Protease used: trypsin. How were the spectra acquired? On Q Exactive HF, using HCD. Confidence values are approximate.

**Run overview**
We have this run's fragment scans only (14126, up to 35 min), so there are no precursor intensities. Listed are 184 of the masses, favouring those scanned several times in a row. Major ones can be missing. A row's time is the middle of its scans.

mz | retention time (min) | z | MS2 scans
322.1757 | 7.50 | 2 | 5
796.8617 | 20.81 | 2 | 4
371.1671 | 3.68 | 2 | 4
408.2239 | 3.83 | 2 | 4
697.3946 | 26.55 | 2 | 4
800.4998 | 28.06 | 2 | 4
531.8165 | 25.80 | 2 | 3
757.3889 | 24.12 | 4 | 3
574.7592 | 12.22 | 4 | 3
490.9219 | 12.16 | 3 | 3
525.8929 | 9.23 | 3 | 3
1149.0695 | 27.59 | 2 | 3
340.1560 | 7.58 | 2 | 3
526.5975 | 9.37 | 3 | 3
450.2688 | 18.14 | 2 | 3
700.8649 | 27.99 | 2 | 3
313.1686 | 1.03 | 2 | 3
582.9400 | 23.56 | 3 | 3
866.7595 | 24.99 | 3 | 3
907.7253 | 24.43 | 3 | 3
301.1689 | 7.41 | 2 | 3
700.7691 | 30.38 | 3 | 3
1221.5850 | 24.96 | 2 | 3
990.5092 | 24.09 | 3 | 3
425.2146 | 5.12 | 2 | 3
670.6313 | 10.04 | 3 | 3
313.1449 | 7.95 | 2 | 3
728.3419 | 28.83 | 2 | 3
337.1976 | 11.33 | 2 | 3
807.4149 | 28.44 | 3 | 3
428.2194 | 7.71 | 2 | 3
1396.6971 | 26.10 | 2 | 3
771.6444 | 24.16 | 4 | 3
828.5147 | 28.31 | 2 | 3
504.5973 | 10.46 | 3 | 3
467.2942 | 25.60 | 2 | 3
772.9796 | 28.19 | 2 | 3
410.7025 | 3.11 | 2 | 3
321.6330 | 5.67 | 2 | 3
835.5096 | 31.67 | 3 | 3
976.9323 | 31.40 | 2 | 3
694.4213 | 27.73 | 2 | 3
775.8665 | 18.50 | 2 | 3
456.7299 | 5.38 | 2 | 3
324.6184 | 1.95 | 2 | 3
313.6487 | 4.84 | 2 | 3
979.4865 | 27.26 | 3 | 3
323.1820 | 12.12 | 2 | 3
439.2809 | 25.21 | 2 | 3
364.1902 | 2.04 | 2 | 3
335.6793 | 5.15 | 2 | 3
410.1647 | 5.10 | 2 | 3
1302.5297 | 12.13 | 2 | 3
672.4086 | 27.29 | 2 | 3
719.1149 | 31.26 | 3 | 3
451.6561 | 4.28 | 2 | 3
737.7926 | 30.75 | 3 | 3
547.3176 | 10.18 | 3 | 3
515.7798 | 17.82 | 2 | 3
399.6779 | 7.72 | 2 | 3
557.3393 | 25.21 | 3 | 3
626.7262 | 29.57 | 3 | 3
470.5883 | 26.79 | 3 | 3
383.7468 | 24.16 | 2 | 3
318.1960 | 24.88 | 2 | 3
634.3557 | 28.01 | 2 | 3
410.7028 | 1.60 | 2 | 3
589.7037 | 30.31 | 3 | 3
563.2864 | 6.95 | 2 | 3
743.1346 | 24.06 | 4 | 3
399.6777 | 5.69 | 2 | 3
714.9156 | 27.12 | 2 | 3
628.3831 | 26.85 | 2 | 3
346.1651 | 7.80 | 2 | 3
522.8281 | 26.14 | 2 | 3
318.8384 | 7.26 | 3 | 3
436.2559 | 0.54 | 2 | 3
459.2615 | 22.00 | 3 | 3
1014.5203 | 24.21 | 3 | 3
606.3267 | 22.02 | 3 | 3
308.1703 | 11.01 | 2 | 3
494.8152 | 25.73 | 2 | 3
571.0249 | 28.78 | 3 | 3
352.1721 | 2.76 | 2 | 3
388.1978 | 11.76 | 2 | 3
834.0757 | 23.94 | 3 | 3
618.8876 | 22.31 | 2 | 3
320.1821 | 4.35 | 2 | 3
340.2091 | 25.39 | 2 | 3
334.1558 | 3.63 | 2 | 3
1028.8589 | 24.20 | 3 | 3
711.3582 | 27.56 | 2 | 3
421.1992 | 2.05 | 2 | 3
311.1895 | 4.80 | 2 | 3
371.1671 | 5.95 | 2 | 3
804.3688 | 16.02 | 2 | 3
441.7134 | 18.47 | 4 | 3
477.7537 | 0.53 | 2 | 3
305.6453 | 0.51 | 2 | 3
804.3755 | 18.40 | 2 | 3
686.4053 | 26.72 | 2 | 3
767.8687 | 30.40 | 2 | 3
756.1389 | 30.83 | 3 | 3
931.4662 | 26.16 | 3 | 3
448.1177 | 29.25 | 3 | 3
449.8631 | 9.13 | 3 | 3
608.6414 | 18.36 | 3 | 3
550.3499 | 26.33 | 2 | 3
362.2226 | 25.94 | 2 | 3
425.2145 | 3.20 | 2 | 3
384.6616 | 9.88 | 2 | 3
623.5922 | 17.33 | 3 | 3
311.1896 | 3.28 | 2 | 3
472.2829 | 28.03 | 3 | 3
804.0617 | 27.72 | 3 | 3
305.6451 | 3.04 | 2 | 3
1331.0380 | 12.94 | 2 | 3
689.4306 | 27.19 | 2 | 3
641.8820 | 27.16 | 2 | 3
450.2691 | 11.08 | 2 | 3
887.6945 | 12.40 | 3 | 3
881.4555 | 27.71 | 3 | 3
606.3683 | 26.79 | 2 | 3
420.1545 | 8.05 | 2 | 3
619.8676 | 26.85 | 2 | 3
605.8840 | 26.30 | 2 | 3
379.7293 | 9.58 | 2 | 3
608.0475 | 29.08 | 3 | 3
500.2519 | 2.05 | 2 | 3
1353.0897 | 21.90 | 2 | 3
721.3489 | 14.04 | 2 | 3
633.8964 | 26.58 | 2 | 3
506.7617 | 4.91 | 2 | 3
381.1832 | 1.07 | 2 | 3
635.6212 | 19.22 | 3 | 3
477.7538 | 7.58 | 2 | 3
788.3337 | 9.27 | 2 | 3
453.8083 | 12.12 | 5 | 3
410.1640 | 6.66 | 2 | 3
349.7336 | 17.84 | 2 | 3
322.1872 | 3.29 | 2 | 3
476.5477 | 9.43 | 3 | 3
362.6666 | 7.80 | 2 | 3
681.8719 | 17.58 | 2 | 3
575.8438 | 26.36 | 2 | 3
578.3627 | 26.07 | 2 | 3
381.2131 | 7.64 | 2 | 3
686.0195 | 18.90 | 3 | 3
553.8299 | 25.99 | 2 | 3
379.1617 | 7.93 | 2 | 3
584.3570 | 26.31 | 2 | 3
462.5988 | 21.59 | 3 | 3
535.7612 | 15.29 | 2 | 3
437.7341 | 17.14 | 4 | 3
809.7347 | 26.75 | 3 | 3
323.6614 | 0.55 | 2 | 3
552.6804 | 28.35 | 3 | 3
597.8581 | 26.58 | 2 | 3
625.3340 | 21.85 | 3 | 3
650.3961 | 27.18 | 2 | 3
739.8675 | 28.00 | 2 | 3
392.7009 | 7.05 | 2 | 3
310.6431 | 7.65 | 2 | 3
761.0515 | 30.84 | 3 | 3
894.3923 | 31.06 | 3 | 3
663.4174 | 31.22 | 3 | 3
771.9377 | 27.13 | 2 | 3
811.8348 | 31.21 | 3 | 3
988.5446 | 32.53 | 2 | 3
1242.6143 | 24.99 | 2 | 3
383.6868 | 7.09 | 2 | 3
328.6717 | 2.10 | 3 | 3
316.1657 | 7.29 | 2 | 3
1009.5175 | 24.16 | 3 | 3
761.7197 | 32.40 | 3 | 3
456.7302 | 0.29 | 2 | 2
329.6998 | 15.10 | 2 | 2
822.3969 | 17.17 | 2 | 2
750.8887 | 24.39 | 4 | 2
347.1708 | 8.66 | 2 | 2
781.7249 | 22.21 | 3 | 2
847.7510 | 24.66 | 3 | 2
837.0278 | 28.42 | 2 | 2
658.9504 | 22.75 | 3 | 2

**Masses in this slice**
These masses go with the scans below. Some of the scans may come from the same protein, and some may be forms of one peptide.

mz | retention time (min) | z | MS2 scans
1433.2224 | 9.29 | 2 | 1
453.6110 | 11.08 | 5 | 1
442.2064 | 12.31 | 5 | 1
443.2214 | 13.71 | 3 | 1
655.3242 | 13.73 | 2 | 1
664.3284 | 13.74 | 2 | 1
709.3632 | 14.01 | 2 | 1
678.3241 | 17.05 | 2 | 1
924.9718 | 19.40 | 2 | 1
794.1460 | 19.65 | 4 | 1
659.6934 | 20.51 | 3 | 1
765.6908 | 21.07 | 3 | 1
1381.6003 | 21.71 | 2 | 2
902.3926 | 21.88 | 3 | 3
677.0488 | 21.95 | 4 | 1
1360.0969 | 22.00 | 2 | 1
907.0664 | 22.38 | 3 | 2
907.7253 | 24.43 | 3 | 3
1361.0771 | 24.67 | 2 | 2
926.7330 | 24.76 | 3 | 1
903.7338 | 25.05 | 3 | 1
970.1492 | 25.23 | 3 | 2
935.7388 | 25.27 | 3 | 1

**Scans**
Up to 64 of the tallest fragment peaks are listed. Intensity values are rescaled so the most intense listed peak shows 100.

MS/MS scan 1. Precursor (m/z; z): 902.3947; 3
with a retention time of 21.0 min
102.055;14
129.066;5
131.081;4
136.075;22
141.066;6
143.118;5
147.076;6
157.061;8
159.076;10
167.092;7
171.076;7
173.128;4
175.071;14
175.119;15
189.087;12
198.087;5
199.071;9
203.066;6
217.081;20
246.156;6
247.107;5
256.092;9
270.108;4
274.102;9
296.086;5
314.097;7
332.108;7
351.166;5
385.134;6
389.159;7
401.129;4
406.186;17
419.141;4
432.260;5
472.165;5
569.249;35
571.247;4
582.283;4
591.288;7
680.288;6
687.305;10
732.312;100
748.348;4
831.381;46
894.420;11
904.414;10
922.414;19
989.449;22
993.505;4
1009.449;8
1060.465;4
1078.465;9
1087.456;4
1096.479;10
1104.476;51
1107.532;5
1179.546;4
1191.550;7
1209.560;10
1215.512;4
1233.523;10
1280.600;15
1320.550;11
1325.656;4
Top hit: SSSTAYMELNSLTSEDSAVYYC(+57.02)AR
ID confidence: strong
Fragment ions: y1 (175.119), y2 (246.156), y3 (406.186), y4 (569.249), y5 (732.312), y6 (831.381), y8 (989.449), y9 (1104.476), y10 (1233.523), y11 (1320.550), b2 (175.071), y3-17 (389.159), y9-17 (1087.456), y10-18 (1215.512), b2-18 (157.061), a2 (147.076), internal SA-28 (131.081), internal SA-18 (141.066), internal SA (159.076), internal ST-18 (171.076), internal ST (189.087), internal SE-18 (199.071), internal DS (203.066), internal SE (217.081), internal DSA-18 (256.092), internal DSA (274.102), internal SED-18 (314.097), internal SED (332.108), internal SEDS (419.141), immonium E (102.055), immonium Y (136.075)

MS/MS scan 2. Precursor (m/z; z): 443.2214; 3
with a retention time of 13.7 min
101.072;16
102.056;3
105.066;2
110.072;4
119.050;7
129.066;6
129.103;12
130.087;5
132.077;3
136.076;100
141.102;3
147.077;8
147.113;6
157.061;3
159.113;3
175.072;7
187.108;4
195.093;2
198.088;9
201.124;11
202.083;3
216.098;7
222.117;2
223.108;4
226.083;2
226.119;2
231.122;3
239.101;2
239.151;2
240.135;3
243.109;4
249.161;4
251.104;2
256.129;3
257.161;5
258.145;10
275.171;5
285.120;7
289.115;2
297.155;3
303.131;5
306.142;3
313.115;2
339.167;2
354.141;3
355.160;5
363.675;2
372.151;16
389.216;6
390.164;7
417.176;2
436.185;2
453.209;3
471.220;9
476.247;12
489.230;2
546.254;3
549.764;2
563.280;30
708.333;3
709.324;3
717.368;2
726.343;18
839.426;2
Top hit: SSQSVLYSSNQK
ID confidence: very strong
Fragment ions: y1 (147.113), y2 (275.171), y3 (389.216), y4 (476.247), y5 (563.280), y6 (726.343), y6^2 (363.675), y7 (839.426), b2 (175.072), b3 (303.131), b4 (390.164), b5 (489.230), y1-18 (129.103), y1-17 (130.087), y2-18 (257.161), y2-17 (258.145), y5-17 (546.254), y6-18 (708.333), y6-17^2 (355.160), b2-18 (157.061), b3-18 (285.120), b4-18 (372.151), b5-18 (471.220), a2 (147.077), internal SV-28 (159.113), internal SV (187.108), internal SQ-18 (198.088), internal SN (202.083), internal SQ (216.098), internal YS-28 (223.108), internal NQ (243.109), internal YS (251.104), internal SSN (289.115), internal SSNQ (417.176), immonium Q (101.072), immonium Y (136.076)

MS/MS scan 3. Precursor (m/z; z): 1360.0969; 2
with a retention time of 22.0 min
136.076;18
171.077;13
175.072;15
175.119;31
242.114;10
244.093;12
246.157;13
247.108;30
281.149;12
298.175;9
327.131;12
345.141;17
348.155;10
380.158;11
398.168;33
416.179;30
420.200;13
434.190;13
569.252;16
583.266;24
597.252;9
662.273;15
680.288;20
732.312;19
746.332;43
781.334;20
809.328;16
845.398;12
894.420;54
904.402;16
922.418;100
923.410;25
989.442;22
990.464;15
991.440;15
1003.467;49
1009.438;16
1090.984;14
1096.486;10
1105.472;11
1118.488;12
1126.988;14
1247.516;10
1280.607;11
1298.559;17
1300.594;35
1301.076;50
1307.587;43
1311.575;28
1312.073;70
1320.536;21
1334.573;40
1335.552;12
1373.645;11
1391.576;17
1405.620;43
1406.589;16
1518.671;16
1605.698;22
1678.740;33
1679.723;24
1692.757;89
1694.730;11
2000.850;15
Against scan 1, this peptide measures about 14.02 Da heavier. Shared peaks include that scan's b2, y1 and y2. Shifted by that mass: that scan's y3 to 420.200, y4 to 583.266, y5 to 746.332, y6 to 845.398, y8 to 1003.467.
Top hit: SSSTAYMELNSLTSEDSAVYYC(+71.04)AR
ID confidence: strong
Fragment ions: y1 (175.119), y2 (246.157), y3 (420.200), y4 (583.266), y5 (746.332), y6 (845.398), y8 (1003.467), y9 (1118.488), y11 (1334.573), b2 (175.072), b5 (434.190), b6 (597.252), y16-17^2 (923.410), y23-18^2 (1307.587), b3-18 (244.093), b4-18 (345.141), b5-18 (416.179), immonium Y (136.076)

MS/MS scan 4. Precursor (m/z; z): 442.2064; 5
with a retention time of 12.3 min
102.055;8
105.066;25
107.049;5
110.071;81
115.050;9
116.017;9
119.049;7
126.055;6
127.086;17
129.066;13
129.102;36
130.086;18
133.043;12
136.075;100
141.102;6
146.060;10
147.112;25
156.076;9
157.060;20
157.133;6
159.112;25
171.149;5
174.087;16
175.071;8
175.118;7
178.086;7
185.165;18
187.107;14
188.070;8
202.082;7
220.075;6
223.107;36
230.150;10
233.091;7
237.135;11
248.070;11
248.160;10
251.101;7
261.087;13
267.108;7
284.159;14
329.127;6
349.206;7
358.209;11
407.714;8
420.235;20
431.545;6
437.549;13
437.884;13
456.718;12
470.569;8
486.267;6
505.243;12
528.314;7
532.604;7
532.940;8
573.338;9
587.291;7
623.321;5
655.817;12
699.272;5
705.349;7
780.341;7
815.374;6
Top hit: NSYSC(+57.02)SVVHEGLHNHHTTK
ID confidence: very strong
Fragment ions: y1 (147.112), y2 (248.160), y3 (349.206), y4 (486.267), y5 (623.321), y10^2 (587.291), y11^2 (655.817), y11^3 (437.549), y12^2 (705.349), y12^3 (470.569), y14^3 (532.604), b2 (202.082), y1-18 (129.102), y1-17 (130.086), y2-18 (230.150), a2 (174.087), immonium E (102.055), immonium H (110.071), immonium C(cam) (133.043), immonium Y (136.075), y11^3 M+1 (437.884), y14^3 M+1 (532.940)

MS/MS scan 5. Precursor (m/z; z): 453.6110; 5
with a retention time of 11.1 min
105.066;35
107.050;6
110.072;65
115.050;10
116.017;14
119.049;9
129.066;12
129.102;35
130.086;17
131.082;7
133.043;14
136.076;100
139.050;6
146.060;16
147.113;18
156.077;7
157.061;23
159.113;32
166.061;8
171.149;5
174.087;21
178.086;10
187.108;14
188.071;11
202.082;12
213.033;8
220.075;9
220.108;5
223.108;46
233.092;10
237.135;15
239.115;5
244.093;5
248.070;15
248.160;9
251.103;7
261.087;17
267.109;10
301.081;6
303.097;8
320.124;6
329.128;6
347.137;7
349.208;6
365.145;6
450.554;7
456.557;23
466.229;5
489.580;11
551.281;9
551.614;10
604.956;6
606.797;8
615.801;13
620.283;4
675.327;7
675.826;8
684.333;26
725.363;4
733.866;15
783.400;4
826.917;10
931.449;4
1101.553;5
Top hit: NSYSC(+57.02)SVVHEGLH(+57.02)NHHTTK
ID confidence: very weak
Alternative assignments: NSYSC(+57.02)SVVHEGLHNH(+57.02)HTTK, very weak; NSYSC(+57.02)SVVHEGLHNHH(+57.02)TTK, very weak
Fragment ions (top candidate): y1 (147.113), y2 (248.160), y3 (349.208), y7 (931.449), y7^2 (466.229), y9 (1101.553), y9^2 (551.281), y10^2 (615.801), y11^2 (684.333), y11^3 (456.557), y12^2 (733.866), y12^3 (489.580), y13^2 (783.400), y14^2 (826.917), y14^3 (551.614), y15^3 (604.956), b2 (202.082), b3 (365.145), y1-18 (129.102), y1-17 (130.086), y10-18^2 (606.797), y11-18^2 (675.327), b3-18 (347.137), a2 (174.087), internal SV-28 (159.113), internal SV (187.108), internal SC(+57.02)-28 (220.075), internal SY-28 (223.108), internal SY-18 (233.092), internal VH (237.135), internal HT (239.115), internal SC(+57.02) (248.070), internal SY (251.103), internal HE (267.109), immonium H (110.072), immonium C(cam) (133.043), immonium Y (136.076), y11-18^2 M+1 (675.826)

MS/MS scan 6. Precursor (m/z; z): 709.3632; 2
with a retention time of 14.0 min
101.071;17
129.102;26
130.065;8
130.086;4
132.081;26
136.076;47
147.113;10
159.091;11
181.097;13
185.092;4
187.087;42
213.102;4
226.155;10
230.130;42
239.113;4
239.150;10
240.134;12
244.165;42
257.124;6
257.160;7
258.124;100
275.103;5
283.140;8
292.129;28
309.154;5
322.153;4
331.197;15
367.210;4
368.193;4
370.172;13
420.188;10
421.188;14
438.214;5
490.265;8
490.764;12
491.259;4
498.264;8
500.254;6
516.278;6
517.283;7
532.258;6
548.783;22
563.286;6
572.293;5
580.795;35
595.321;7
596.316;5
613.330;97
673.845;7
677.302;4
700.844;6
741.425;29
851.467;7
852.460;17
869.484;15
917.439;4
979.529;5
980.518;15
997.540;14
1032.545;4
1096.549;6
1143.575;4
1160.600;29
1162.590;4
Top hit: AWYQQKPGQSPK
ID confidence: very strong
Fragment ions: y1 (147.113), y2 (244.165), y3 (331.197), y5 (516.278), y6 (613.330), y7 (741.425), y8 (869.484), y9 (997.540), y10 (1160.600), y11^2 (673.845), b2 (258.124), b3 (421.188), b5 (677.302), y1-18 (129.102), y1-17 (130.086), y2-18 (226.155), y5-18 (498.264), y6-18 (595.321), y8-18 (851.467), y8-17 (852.460), y9-18 (979.529), y9-17 (980.518), y9-18^2 (490.265), y9-17^2 (490.764), y10-17 (1143.575), y10-17^2 (572.293), a2 (230.130), internal SP (185.092), internal QQ (257.124), internal QK (257.160), internal PGQ (283.140), internal YQ (292.129), internal PGQS (370.172), internal YQQ (420.188), immonium Q (101.071), immonium Y (136.076), immonium W (159.091)

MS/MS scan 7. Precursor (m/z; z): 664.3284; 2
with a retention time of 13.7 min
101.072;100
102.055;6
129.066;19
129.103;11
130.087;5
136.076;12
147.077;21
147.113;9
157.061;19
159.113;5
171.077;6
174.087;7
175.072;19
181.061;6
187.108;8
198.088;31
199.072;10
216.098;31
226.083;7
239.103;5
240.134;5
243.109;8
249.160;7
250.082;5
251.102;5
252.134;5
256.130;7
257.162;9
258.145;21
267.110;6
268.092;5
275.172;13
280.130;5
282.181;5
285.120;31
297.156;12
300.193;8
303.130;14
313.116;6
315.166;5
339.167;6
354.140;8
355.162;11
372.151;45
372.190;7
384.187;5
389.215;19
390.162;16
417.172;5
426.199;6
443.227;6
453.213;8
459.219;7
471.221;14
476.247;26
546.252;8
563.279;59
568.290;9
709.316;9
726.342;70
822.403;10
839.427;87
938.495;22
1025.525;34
The same neutral mass as scan 2, at another charge and at about the same time. Shared peaks include scan 2's b4, y1, y2, y3, y4, y5, y6 and y7.
Top hit: SSQSVLYSSNQK
ID confidence: very strong
Fragment ions: y1 (147.113), y2 (275.172), y3 (389.215), y4 (476.247), y5 (563.279), y6 (726.342), y7 (839.427), y8 (938.495), y9 (1025.525), b2 (175.072), b3 (303.130), b4 (390.162), y1-18 (129.103), y1-17 (130.087), y2-18 (257.162), y2-17 (258.145), y3-17 (372.190), y4-17 (459.219), y5-17 (546.252), y6-17 (709.316), y6-17^2 (355.162), y7-17 (822.403), y10-18^2 (568.290), b2-18 (157.061), b3-18 (285.120), b4-18 (372.151), b5-18 (471.221), a2 (147.077), internal SV-28 (159.113), internal SV (187.108), internal SQ-18 (198.088), internal SQ (216.098), internal NQ (243.109), internal YS (251.102), internal SVL-18 (282.181), internal QSV-18 (297.156), internal SVL (300.193), internal QSV (315.166), internal SSNQ (417.172), immonium Q (101.072), immonium Y (136.076)

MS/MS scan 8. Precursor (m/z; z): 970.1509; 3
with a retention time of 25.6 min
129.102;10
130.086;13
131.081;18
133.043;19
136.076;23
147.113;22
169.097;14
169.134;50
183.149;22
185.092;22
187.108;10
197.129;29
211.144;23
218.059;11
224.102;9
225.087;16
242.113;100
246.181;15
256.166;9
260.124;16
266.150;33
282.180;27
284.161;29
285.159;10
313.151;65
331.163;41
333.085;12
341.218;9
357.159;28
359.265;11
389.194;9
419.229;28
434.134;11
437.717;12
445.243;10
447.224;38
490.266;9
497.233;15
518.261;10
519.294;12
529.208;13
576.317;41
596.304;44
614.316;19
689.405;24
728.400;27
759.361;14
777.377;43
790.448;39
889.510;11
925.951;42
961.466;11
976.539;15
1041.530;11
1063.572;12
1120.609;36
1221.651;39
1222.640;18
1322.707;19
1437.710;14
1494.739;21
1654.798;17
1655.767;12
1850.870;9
Top hit: (+57.02)-TTAPSVYPLAPVC(+57.02)GDTTGSSVTLGC(+57.02)LVK
ID confidence: moderate
Fragment ions: y1 (147.113), y2 (246.181), y3 (359.265), y4 (519.294), y5 (576.317), y6 (689.405), y7 (790.448), y8 (889.510), y9 (976.539), y10 (1063.572), y11 (1120.609), y12 (1221.651), y13 (1322.707), y14 (1437.710), y15 (1494.739), y16 (1654.798), y18 (1850.870), y18^2 (925.951), y19^2 (961.466), b2 (260.124), b3 (331.163), b6 (614.316), b7 (777.377), y1-18 (129.102), y1-17 (130.086), b2-18 (242.113), b3-18 (313.151), b5-18 (497.233), b6-18 (596.304), b7-18 (759.361), a1 (131.081), internal AP (169.097), internal PV-28 (169.134), internal PL-28 (183.149), internal PS (185.092), internal SV (187.108), internal PV (197.129), internal PL (211.144), internal C(+57.02)G (218.059), internal PSV-18 (266.150), internal PLA (282.180), internal PSV (284.161), internal C(+57.02)GD (333.085), internal PVC(+57.02) (357.159), internal C(+57.02)GDT (434.134), internal YPLA (445.243), internal PSVY (447.224), internal PVC(+57.02)GD (529.208), immonium C(cam) (133.043), immonium Y (136.076)

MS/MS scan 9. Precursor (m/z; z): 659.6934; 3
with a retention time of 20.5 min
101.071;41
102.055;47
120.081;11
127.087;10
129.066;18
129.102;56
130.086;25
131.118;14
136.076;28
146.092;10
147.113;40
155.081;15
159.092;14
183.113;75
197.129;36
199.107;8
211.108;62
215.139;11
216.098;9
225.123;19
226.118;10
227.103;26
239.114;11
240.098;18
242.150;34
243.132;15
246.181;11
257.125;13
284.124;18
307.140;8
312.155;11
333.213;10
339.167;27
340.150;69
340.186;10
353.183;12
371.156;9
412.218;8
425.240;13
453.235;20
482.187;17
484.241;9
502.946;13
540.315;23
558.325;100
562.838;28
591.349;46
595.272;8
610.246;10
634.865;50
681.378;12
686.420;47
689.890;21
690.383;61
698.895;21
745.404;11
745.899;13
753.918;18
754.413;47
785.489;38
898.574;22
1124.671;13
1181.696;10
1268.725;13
Top hit: EVQLQ(-17.03)QSGPELVKPGASVK
ID confidence: very weak
Alternative assignments: EVQLQQ(-17.03)SGPELVKPGASVK, very weak
Fragment ions (top candidate): y1 (147.113), y2 (246.181), y3 (333.213), y6 (558.325), y7 (686.420), y8 (785.489), y9 (898.574), y11 (1124.671), y11^2 (562.838), y12 (1181.696), y12^2 (591.349), y13 (1268.725), y13^2 (634.865), y14^2 (698.895), y15^2 (754.413), y1-18 (129.102), y1-17 (130.086), y6-18 (540.315), y14-18^2 (689.890), y14-17^2 (690.383), y15-18^2 (745.404), y15-17^2 (745.899), b2-18 (211.108), b3-18 (339.167), b3-17 (340.150), b4-17 (453.235), a1 (102.055), internal GP-28 (127.087), internal GA (129.066), internal GP (155.081), internal LQ(-17.03)-28 (197.129), internal PE-28 (199.107), internal EL-28 (215.139), internal QS (216.098), internal LQ(-17.03) (225.123), internal PGA (226.118), internal PE (227.103), internal Q(-17.03)Q (240.098), internal QL (242.150), internal EL (243.132), internal GPE (284.124), internal PEL (340.186), internal QLQ(-17.03) (353.183), internal SGPE (371.156), internal PGASV (412.218), immonium Q (101.071)

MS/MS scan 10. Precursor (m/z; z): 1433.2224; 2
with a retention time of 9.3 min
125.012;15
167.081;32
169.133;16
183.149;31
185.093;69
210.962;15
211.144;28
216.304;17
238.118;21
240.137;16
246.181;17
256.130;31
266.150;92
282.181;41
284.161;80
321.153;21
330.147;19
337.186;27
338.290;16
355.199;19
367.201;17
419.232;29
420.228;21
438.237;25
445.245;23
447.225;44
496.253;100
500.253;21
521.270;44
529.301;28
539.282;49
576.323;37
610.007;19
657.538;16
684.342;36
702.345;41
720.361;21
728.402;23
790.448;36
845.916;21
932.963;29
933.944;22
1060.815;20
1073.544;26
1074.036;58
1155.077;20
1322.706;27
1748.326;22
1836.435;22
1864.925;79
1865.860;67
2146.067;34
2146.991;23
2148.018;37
Top hit: no confident match

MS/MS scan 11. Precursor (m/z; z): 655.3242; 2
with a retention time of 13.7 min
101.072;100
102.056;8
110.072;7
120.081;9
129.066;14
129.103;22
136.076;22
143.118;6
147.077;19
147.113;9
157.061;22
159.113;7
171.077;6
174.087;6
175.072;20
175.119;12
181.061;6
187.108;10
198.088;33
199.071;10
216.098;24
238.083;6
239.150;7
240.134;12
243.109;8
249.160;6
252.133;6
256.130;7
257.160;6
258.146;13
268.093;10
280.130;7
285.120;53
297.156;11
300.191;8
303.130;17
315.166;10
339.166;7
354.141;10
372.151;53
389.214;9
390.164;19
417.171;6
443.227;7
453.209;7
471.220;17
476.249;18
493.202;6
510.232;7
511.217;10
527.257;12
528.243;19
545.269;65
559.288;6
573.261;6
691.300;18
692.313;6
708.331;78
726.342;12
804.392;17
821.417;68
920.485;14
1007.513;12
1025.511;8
Relative to scan 7, the neutral mass is about 18.01 Da lighter. The peaks in common include scan 7's b2, b3, b4, y1, y3 and y4. Moved by the same mass: that scan's y5 to 545.269, y6 to 708.331, y7 to 821.417, y8 to 920.485, y9 to 1007.513.
Top hit: SSQSVLYS(-18.01)SNQK
ID confidence: strong
Fragment ions: y1 (147.113), y3 (389.214), y4 (476.249), y5 (545.269), y6 (708.331), y7 (821.417), y8 (920.485), y9 (1007.513), b2 (175.072), b3 (303.130), b4 (390.164), y1-18 (129.103), y2-18 (257.160), y2-17 (258.146), y5-18 (527.257), y5-17 (528.243), y6-17 (691.300), y7-17 (804.392), y10-18^2 (559.288), b2-18 (157.061), b3-18 (285.120), b4-18 (372.151), b5-18 (471.220), a2 (147.077), internal SV-28 (159.113), internal SV (187.108), internal SQ-18 (198.088), internal SQ (216.098), internal NQ (243.109), internal QSV-18 (297.156), internal SVL (300.191), internal QSV (315.166), immonium Q (101.072), immonium Y (136.076)

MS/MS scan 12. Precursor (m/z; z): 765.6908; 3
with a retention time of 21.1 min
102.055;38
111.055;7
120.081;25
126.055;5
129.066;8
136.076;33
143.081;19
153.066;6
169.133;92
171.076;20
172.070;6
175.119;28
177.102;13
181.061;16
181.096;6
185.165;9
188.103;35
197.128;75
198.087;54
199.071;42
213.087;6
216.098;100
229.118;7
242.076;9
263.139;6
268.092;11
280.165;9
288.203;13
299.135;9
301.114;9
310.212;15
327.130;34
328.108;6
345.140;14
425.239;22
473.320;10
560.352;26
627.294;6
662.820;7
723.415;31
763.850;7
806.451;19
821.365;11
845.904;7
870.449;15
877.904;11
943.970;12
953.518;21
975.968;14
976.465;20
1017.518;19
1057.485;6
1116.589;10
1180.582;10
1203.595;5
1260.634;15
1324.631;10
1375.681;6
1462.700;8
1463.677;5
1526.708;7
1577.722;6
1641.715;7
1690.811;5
Top hit: NTEPVLDSDGSYFM(+15.99)YSK(+57.02)LR
ID confidence: strong
Fragment ions: y1 (175.119), y2 (288.203), y3 (473.320), y4 (560.352), y5 (723.415), y6 (870.449), y7 (1017.518), y8 (1180.582), y10 (1324.631), y10^2 (662.820), y12^2 (763.850), y13 (1641.715), y13^2 (821.365), y14^2 (877.904), y16^2 (975.968), b2 (216.098), b3 (345.140), y6-64 (806.451), y7-64 (953.518), y8-64 (1116.589), y10-64 (1260.634), y12-64 (1462.700), y13-64 (1577.722), y14-64 (1690.811), y14-64^2 (845.904), y16-64^2 (943.970), b2-18 (198.087), b2-17 (199.071), b3-18 (327.130), a2 (188.103), internal PV-28 (169.133), internal PV (197.128), internal LD (229.118), internal PVL (310.212), internal PVLD (425.239), internal PVLDSD (627.294), immonium E (102.055), immonium F (120.081), immonium Y (136.076), y16^2 M+1 (976.465)

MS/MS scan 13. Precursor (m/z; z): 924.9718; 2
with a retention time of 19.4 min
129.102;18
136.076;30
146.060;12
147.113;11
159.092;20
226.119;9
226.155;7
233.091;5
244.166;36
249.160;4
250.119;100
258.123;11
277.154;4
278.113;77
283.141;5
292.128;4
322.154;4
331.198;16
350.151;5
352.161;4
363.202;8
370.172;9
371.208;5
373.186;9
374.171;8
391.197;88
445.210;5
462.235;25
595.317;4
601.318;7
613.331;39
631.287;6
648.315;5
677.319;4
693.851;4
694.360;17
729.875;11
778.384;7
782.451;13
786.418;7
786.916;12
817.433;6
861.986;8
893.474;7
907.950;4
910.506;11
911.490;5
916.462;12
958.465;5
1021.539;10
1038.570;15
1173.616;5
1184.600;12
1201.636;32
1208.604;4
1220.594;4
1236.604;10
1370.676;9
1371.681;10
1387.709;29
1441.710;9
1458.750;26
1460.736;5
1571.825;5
Top hit: no peptide assigned

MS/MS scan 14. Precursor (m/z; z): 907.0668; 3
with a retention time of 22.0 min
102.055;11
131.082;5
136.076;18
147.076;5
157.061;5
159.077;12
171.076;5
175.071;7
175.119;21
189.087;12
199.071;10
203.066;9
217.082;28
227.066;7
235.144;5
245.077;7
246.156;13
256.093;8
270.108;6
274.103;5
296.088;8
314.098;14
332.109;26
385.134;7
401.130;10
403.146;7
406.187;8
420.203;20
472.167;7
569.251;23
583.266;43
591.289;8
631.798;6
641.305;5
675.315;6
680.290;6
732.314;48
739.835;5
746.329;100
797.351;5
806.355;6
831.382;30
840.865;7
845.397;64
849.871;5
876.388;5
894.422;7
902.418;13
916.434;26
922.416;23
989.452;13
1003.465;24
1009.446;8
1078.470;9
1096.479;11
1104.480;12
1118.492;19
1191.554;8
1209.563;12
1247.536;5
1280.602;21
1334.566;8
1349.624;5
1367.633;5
Same neutral mass as scan 3, in a different charge state and at about the same time. Shared peaks include scan 3's y2, y3, y4, y5, y6, y8, y9 and y11.
Top hit: SSSTAYMELNSLTSEDSAVYYC(+71.04)AR
ID confidence: strong
Fragment ions: y1 (175.119), y2 (246.156), y3 (420.203), y4 (583.266), y5 (746.329), y6 (845.397), y7 (916.434), y8 (1003.465), y9 (1118.492), y10 (1247.536), y11 (1334.566), b2 (175.071), b2-18 (157.061), a2 (147.076), internal SA-28 (131.082), internal SA (159.077), internal ST-18 (171.076), internal ST (189.087), internal SE-18 (199.071), internal DS (203.066), internal SE (217.082), internal ED-18 (227.066), internal ED (245.077), internal DSA-18 (256.093), internal DSA (274.103), internal SED-18 (314.098), internal SED (332.109), internal EDSA (403.146), immonium E (102.055), immonium Y (136.076)

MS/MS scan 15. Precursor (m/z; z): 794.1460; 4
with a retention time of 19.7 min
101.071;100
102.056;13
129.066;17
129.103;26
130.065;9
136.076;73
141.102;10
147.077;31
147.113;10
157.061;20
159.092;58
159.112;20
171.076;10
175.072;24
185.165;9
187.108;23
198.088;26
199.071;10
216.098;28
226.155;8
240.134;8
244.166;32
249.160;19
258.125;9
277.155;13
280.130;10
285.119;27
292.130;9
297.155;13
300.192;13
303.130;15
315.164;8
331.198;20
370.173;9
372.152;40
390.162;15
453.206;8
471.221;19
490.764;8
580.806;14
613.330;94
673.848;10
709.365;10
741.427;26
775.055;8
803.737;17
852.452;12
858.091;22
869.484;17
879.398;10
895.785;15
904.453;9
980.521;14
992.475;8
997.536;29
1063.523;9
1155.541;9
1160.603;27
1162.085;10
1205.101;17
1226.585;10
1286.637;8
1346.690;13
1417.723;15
Relative to scan 6, this peptide measures about 1755.84 Da heavier. Recurring here: scan 6's y2, y3, y6, y7, y8, y9, y10 and y11^2.
Top hit: SSQSVLYSSNQK(+57.02)NYLAWYQQKPGQSPK
ID confidence: moderate
Fragment ions: y1 (147.113), y2 (244.166), y3 (331.198), y6 (613.330), y7 (741.427), y8 (869.484), y9 (997.536), y10 (1160.603), y10^2 (580.806), y11 (1346.690), y11^2 (673.848), y12 (1417.723), y12^2 (709.365), y15^2 (904.453), y20^2 (1205.101), y20^3 (803.737), y21^2 (1286.637), y21^3 (858.091), y22^3 (895.785), b2 (175.072), b3 (303.130), b4 (390.162), y1-18 (129.103), y2-18 (226.155), y8-17 (852.452), y9-17 (980.521), y9-17^2 (490.764), b2-18 (157.061), b3-18 (285.119), b4-18 (372.152), b5-18 (471.221), a2 (147.077), internal SV-28 (159.112), internal SV (187.108), internal SQ-18 (198.088), internal SQ (216.098), internal LY-28 (249.160), internal AW (258.125), internal LY (277.155), internal YQ (292.130), internal QSV-18 (297.155), internal SVL (300.192), internal QSV (315.164), internal PGQS (370.173), immonium Q (101.071), immonium Y (136.076), immonium W (159.092)

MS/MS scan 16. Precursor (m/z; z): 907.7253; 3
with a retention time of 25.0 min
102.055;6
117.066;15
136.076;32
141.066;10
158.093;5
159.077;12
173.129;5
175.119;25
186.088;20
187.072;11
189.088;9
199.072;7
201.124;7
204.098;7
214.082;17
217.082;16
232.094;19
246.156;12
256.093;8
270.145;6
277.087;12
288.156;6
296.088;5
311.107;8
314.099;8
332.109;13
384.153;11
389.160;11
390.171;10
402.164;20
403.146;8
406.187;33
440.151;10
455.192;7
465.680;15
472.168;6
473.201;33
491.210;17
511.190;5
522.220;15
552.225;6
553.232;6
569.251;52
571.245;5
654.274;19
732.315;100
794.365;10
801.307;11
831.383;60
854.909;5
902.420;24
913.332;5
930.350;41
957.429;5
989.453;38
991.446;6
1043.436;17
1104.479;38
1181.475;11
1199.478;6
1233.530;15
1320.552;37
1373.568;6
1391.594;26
Relative to scan 1, this peptide measures about 15.99 Da heavier. Shared peaks include scan 1's y3, y4, y5, y6, y8, y9, y10 and y11.
Top hit: SSSTAYM(+15.99)ELNSLTSEDSAVYYC(+57.02)AR
ID confidence: strong
Fragment ions: y1 (175.119), y2 (246.156), y3 (406.187), y4 (569.251), y5 (732.315), y6 (831.383), y7 (902.420), y8 (989.453), y9 (1104.479), y10 (1233.530), y11 (1320.552), y1-17 (158.093), y3-17 (389.160), y4-17 (552.225), internal SA-18 (141.066), internal SA (159.077), internal SL-28 (173.129), internal ST (189.088), internal SE-18 (199.072), internal SL (201.124), internal SE (217.082), internal M(+15.99)E (277.087), internal YM(+15.99) (311.107), internal SED-18 (314.099), internal SED (332.109), internal M(+15.99)EL (390.171), internal EDSA (403.146), internal YM(+15.99)E (440.151), internal AYM(+15.99)E (511.190), internal YM(+15.99)EL (553.232), immonium E (102.055), immonium Y (136.076)

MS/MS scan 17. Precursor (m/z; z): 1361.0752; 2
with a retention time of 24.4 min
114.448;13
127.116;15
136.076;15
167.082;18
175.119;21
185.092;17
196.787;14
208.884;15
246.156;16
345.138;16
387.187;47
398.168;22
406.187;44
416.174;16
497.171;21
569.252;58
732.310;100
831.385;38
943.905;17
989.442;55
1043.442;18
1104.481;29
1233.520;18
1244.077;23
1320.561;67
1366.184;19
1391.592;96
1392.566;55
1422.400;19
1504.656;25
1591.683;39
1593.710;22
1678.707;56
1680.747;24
Same neutral mass as scan 16, in a different charge state. Shared peaks include that scan's y3, y4, y5, y6, y8, y9, y10 and y11.
Top hit: SSSTAYM(+15.99)ELNSLTSEDSAVYYC(+57.02)AR
ID confidence: strong
Fragment ions: y1 (175.119), y2 (246.156), y3 (406.187), y4 (569.252), y5 (732.310), y6 (831.385), y8 (989.442), y9 (1104.481), y10 (1233.520), y11 (1320.561), b4-18 (345.138), b5-18 (416.174), immonium Y (136.076)

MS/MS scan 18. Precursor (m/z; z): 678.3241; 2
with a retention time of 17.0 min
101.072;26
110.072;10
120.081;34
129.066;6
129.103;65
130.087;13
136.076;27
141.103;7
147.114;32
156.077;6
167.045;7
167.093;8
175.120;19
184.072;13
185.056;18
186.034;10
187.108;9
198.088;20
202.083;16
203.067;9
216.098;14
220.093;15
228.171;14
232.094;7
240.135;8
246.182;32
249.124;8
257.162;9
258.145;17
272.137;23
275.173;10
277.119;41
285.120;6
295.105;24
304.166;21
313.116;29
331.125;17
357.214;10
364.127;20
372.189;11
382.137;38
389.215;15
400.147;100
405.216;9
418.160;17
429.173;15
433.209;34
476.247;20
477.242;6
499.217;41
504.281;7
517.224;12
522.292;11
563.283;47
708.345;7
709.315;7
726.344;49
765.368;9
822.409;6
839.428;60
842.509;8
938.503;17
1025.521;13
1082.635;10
Compared with scan 2, the neutral mass is about 27.99 Da heavier. Shared peaks include scan 2's y1, y2, y3, y4, y5, y6 and y7. Moved by the same mass: that scan's b2 to 203.067, b3 to 331.125, b4 to 418.160, b5 to 517.224.
Top hit: (+27.99)-SSQSVLYSSNQK
ID confidence: moderate
Fragment ions: y1 (147.114), y2 (275.173), y3 (389.215), y4 (476.247), y5 (563.283), y6 (726.344), y7 (839.428), y8 (938.503), y9 (1025.521), b2 (203.067), b3 (331.125), b4 (418.160), b5 (517.224), y1-18 (129.103), y1-17 (130.087), y2-18 (257.162), y2-17 (258.145), y3-17 (372.189), y6-18 (708.345), y6-17 (709.315), y7-17 (822.409), b2-18 (185.056), b3-18 (313.116), b4-18 (400.147), b5-18 (499.217), internal SN-18 (184.072), internal SV (187.108), internal SQ-18 (198.088), internal SN (202.083), internal SQ (216.098), immonium Q (101.072), immonium Y (136.076)

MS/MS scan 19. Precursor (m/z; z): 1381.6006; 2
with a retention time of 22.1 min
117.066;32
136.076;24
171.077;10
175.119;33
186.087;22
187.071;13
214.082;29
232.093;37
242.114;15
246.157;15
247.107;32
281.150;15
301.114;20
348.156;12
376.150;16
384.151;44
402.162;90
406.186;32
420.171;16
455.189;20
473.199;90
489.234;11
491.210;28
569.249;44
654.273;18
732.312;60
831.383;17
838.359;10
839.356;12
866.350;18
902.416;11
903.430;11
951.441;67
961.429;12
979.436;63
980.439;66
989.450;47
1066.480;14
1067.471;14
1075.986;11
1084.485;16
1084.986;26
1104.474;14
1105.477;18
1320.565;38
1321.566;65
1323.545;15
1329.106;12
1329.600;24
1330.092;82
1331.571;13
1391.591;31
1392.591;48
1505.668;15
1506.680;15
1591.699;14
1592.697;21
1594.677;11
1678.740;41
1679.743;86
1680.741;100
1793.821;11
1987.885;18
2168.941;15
Against scan 1, this peptide measures about 57.02 Da heavier. Shared peaks include scan 1's y1, y2, y3, y4, y5, y6, y8 and y9. Moved by the same mass: scan 1's b2 to 232.093.
Top hit: (+57.02)-SSSTAYMELNSLTSEDSAVYYC(+57.02)AR
ID confidence: moderate
Fragment ions: y1 (175.119), y2 (246.157), y3 (406.186), y4 (569.249), y5 (732.312), y6 (831.383), y7 (902.416), y8 (989.450), y9 (1104.474), b2 (232.093), b4 (420.171), b5 (491.210), b6 (654.273), y17-18^2 (980.439), b2-18 (214.082), b3-18 (301.114), b4-18 (402.162), b5-18 (473.199), a1 (117.066), immonium Y (136.076), y9 M+1 (1105.477)

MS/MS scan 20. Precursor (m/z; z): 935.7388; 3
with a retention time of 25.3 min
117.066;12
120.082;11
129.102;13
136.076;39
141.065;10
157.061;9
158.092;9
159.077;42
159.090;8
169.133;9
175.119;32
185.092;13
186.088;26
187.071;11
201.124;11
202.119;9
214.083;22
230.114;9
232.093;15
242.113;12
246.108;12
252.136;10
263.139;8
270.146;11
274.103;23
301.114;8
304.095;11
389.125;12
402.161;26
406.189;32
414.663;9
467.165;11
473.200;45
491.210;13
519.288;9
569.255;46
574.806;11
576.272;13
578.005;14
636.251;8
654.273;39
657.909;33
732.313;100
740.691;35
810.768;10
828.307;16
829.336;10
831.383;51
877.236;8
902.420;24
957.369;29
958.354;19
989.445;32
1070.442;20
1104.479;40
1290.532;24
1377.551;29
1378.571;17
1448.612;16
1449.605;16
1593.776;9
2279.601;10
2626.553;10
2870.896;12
Top hit: KSSSTAYM(+15.99)QLSSPTSEDSAVYYC(+57.02)AR
ID confidence: strong
Fragment ions: y1 (175.119), y3 (406.189), y4 (569.255), y5 (732.313), y6 (831.383), y7 (902.420), y8 (989.445), y9 (1104.479), y1-17 (158.092), internal DSA (274.103), immonium Y (136.076)

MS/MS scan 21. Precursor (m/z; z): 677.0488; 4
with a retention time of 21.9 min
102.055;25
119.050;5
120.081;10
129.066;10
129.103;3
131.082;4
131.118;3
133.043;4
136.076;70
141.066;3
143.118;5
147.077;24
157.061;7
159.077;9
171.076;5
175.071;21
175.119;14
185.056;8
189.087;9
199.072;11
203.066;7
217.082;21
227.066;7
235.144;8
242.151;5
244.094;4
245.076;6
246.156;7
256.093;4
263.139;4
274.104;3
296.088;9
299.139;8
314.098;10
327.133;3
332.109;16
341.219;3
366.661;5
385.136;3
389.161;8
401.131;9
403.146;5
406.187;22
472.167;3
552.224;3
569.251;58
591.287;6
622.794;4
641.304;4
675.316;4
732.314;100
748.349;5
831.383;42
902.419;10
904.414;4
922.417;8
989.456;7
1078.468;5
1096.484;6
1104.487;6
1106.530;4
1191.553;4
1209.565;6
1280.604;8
The same neutral mass as scan 1, at another charge. Recurring here: scan 1's y1, y2, y3, y4, y5, y6, y8 and y9.
Top hit: SSSTAYMELNSLTSEDSAVYYC(+57.02)AR
ID confidence: strong
Fragment ions: y1 (175.119), y2 (246.156), y3 (406.187), y4 (569.251), y5 (732.314), y5^2 (366.661), y6 (831.383), y7 (902.419), y8 (989.456), y9 (1104.487), b2 (175.071), y3-17 (389.161), y4-17 (552.224), b2-18 (157.061), b3-18 (244.094), a2 (147.077), internal SA-28 (131.082), internal SA-18 (141.066), internal SA (159.077), internal ST-18 (171.076), internal DS-18 (185.056), internal ST (189.087), internal SE-18 (199.072), internal DS (203.066), internal SE (217.082), internal ED-18 (227.066), internal VY-28 (235.144), internal ED (245.076), internal DSA-18 (256.093), internal VY (263.139), internal DSA (274.104), internal YY-28 (299.139), internal SED-18 (314.098), internal YY (327.133), internal SED (332.109), internal EDSA (403.146), immonium E (102.055), immonium C(cam) (133.043), immonium Y (136.076)

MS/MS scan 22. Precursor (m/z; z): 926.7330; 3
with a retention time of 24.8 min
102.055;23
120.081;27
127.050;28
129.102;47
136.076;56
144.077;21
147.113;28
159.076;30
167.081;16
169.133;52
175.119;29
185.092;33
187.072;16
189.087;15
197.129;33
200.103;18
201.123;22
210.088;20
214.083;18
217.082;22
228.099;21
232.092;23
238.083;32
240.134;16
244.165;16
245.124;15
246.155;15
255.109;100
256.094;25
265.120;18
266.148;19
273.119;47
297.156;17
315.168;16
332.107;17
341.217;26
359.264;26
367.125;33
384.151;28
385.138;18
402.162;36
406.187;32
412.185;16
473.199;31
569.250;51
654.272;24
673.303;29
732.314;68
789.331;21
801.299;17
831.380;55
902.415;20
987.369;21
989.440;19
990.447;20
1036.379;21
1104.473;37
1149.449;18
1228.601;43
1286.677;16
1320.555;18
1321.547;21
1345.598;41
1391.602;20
Relative to scan 16, the neutral mass is about 57.02 Da heavier. The peaks in common include that scan's y3, y4, y5, y6, y7, y8, y9 and y11.
Top hit: (+57.02)-SSSTAYM(+15.99)ELNSLTSEDSAVYYC(+57.02)AR
ID confidence: moderate
Fragment ions: y1 (175.119), y2 (246.155), y3 (406.187), y4 (569.250), y5 (732.314), y6 (831.380), y7 (902.415), y8 (989.440), y9 (1104.473), y11 (1320.555), b2 (232.092), b6 (654.272), b7 (801.299), b2-18 (214.083), b4-18 (402.162), b5-18 (473.199), internal LNS-18 (297.156), internal LNS (315.168), internal SED (332.107), immonium E (102.055), immonium Y (136.076), y8 M+1 (990.447), y11 M+1 (1321.547)

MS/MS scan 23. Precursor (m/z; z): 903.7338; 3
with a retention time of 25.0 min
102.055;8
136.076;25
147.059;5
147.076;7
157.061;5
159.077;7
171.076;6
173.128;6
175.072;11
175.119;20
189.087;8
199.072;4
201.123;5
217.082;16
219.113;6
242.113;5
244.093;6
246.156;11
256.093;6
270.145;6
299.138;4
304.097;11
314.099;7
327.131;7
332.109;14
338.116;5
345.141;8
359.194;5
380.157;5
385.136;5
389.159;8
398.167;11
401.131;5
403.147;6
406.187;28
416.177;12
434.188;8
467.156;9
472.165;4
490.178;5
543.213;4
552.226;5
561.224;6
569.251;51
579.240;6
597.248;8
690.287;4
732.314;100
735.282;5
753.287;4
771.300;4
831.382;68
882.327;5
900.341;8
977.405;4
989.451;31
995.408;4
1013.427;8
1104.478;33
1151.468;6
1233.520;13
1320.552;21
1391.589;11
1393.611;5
Top hit: unassigned

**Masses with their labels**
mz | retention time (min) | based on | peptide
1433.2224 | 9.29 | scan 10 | unknown
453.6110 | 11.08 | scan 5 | NSYSC(+57.02)SVVHEGLH(+57.02)NHHTTK (only a guess)
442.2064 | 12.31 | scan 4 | NSYSC(+57.02)SVVHEGLHNHHTTK
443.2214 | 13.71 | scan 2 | SSQSVLYSSNQK
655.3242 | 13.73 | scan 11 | SSQSVLYS(-18.01)SNQK
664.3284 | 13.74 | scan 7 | SSQSVLYSSNQK
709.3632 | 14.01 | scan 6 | AWYQQKPGQSPK
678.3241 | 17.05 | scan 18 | (+27.99)-SSQSVLYSSNQK (uncertain)
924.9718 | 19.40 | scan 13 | unknown
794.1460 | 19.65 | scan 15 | SSQSVLYSSNQK(+57.02)NYLAWYQQKPGQSPK (uncertain)
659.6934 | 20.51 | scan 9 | EVQLQ(-17.03)QSGPELVKPGASVK (only a guess)
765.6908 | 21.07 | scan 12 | NTEPVLDSDGSYFM(+15.99)YSK(+57.02)LR
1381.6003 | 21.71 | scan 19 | (+57.02)-SSSTAYMELNSLTSEDSAVYYC(+57.02)AR (uncertain)
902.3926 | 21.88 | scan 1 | SSSTAYMELNSLTSEDSAVYYC(+57.02)AR
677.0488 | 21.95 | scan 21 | SSSTAYMELNSLTSEDSAVYYC(+57.02)AR
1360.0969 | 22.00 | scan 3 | SSSTAYMELNSLTSEDSAVYYC(+71.04)AR
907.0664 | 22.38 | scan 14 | SSSTAYMELNSLTSEDSAVYYC(+71.04)AR
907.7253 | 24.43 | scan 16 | SSSTAYM(+15.99)ELNSLTSEDSAVYYC(+57.02)AR
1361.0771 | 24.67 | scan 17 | SSSTAYM(+15.99)ELNSLTSEDSAVYYC(+57.02)AR
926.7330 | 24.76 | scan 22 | (+57.02)-SSSTAYM(+15.99)ELNSLTSEDSAVYYC(+57.02)AR (uncertain)
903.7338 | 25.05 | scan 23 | unknown
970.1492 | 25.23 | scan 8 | (+57.02)-TTAPSVYPLAPVC(+57.02)GDTTGSSVTLGC(+57.02)LVK (uncertain)
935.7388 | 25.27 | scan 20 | KSSSTAYM(+15.99)QLSSPTSEDSAVYYC(+57.02)AR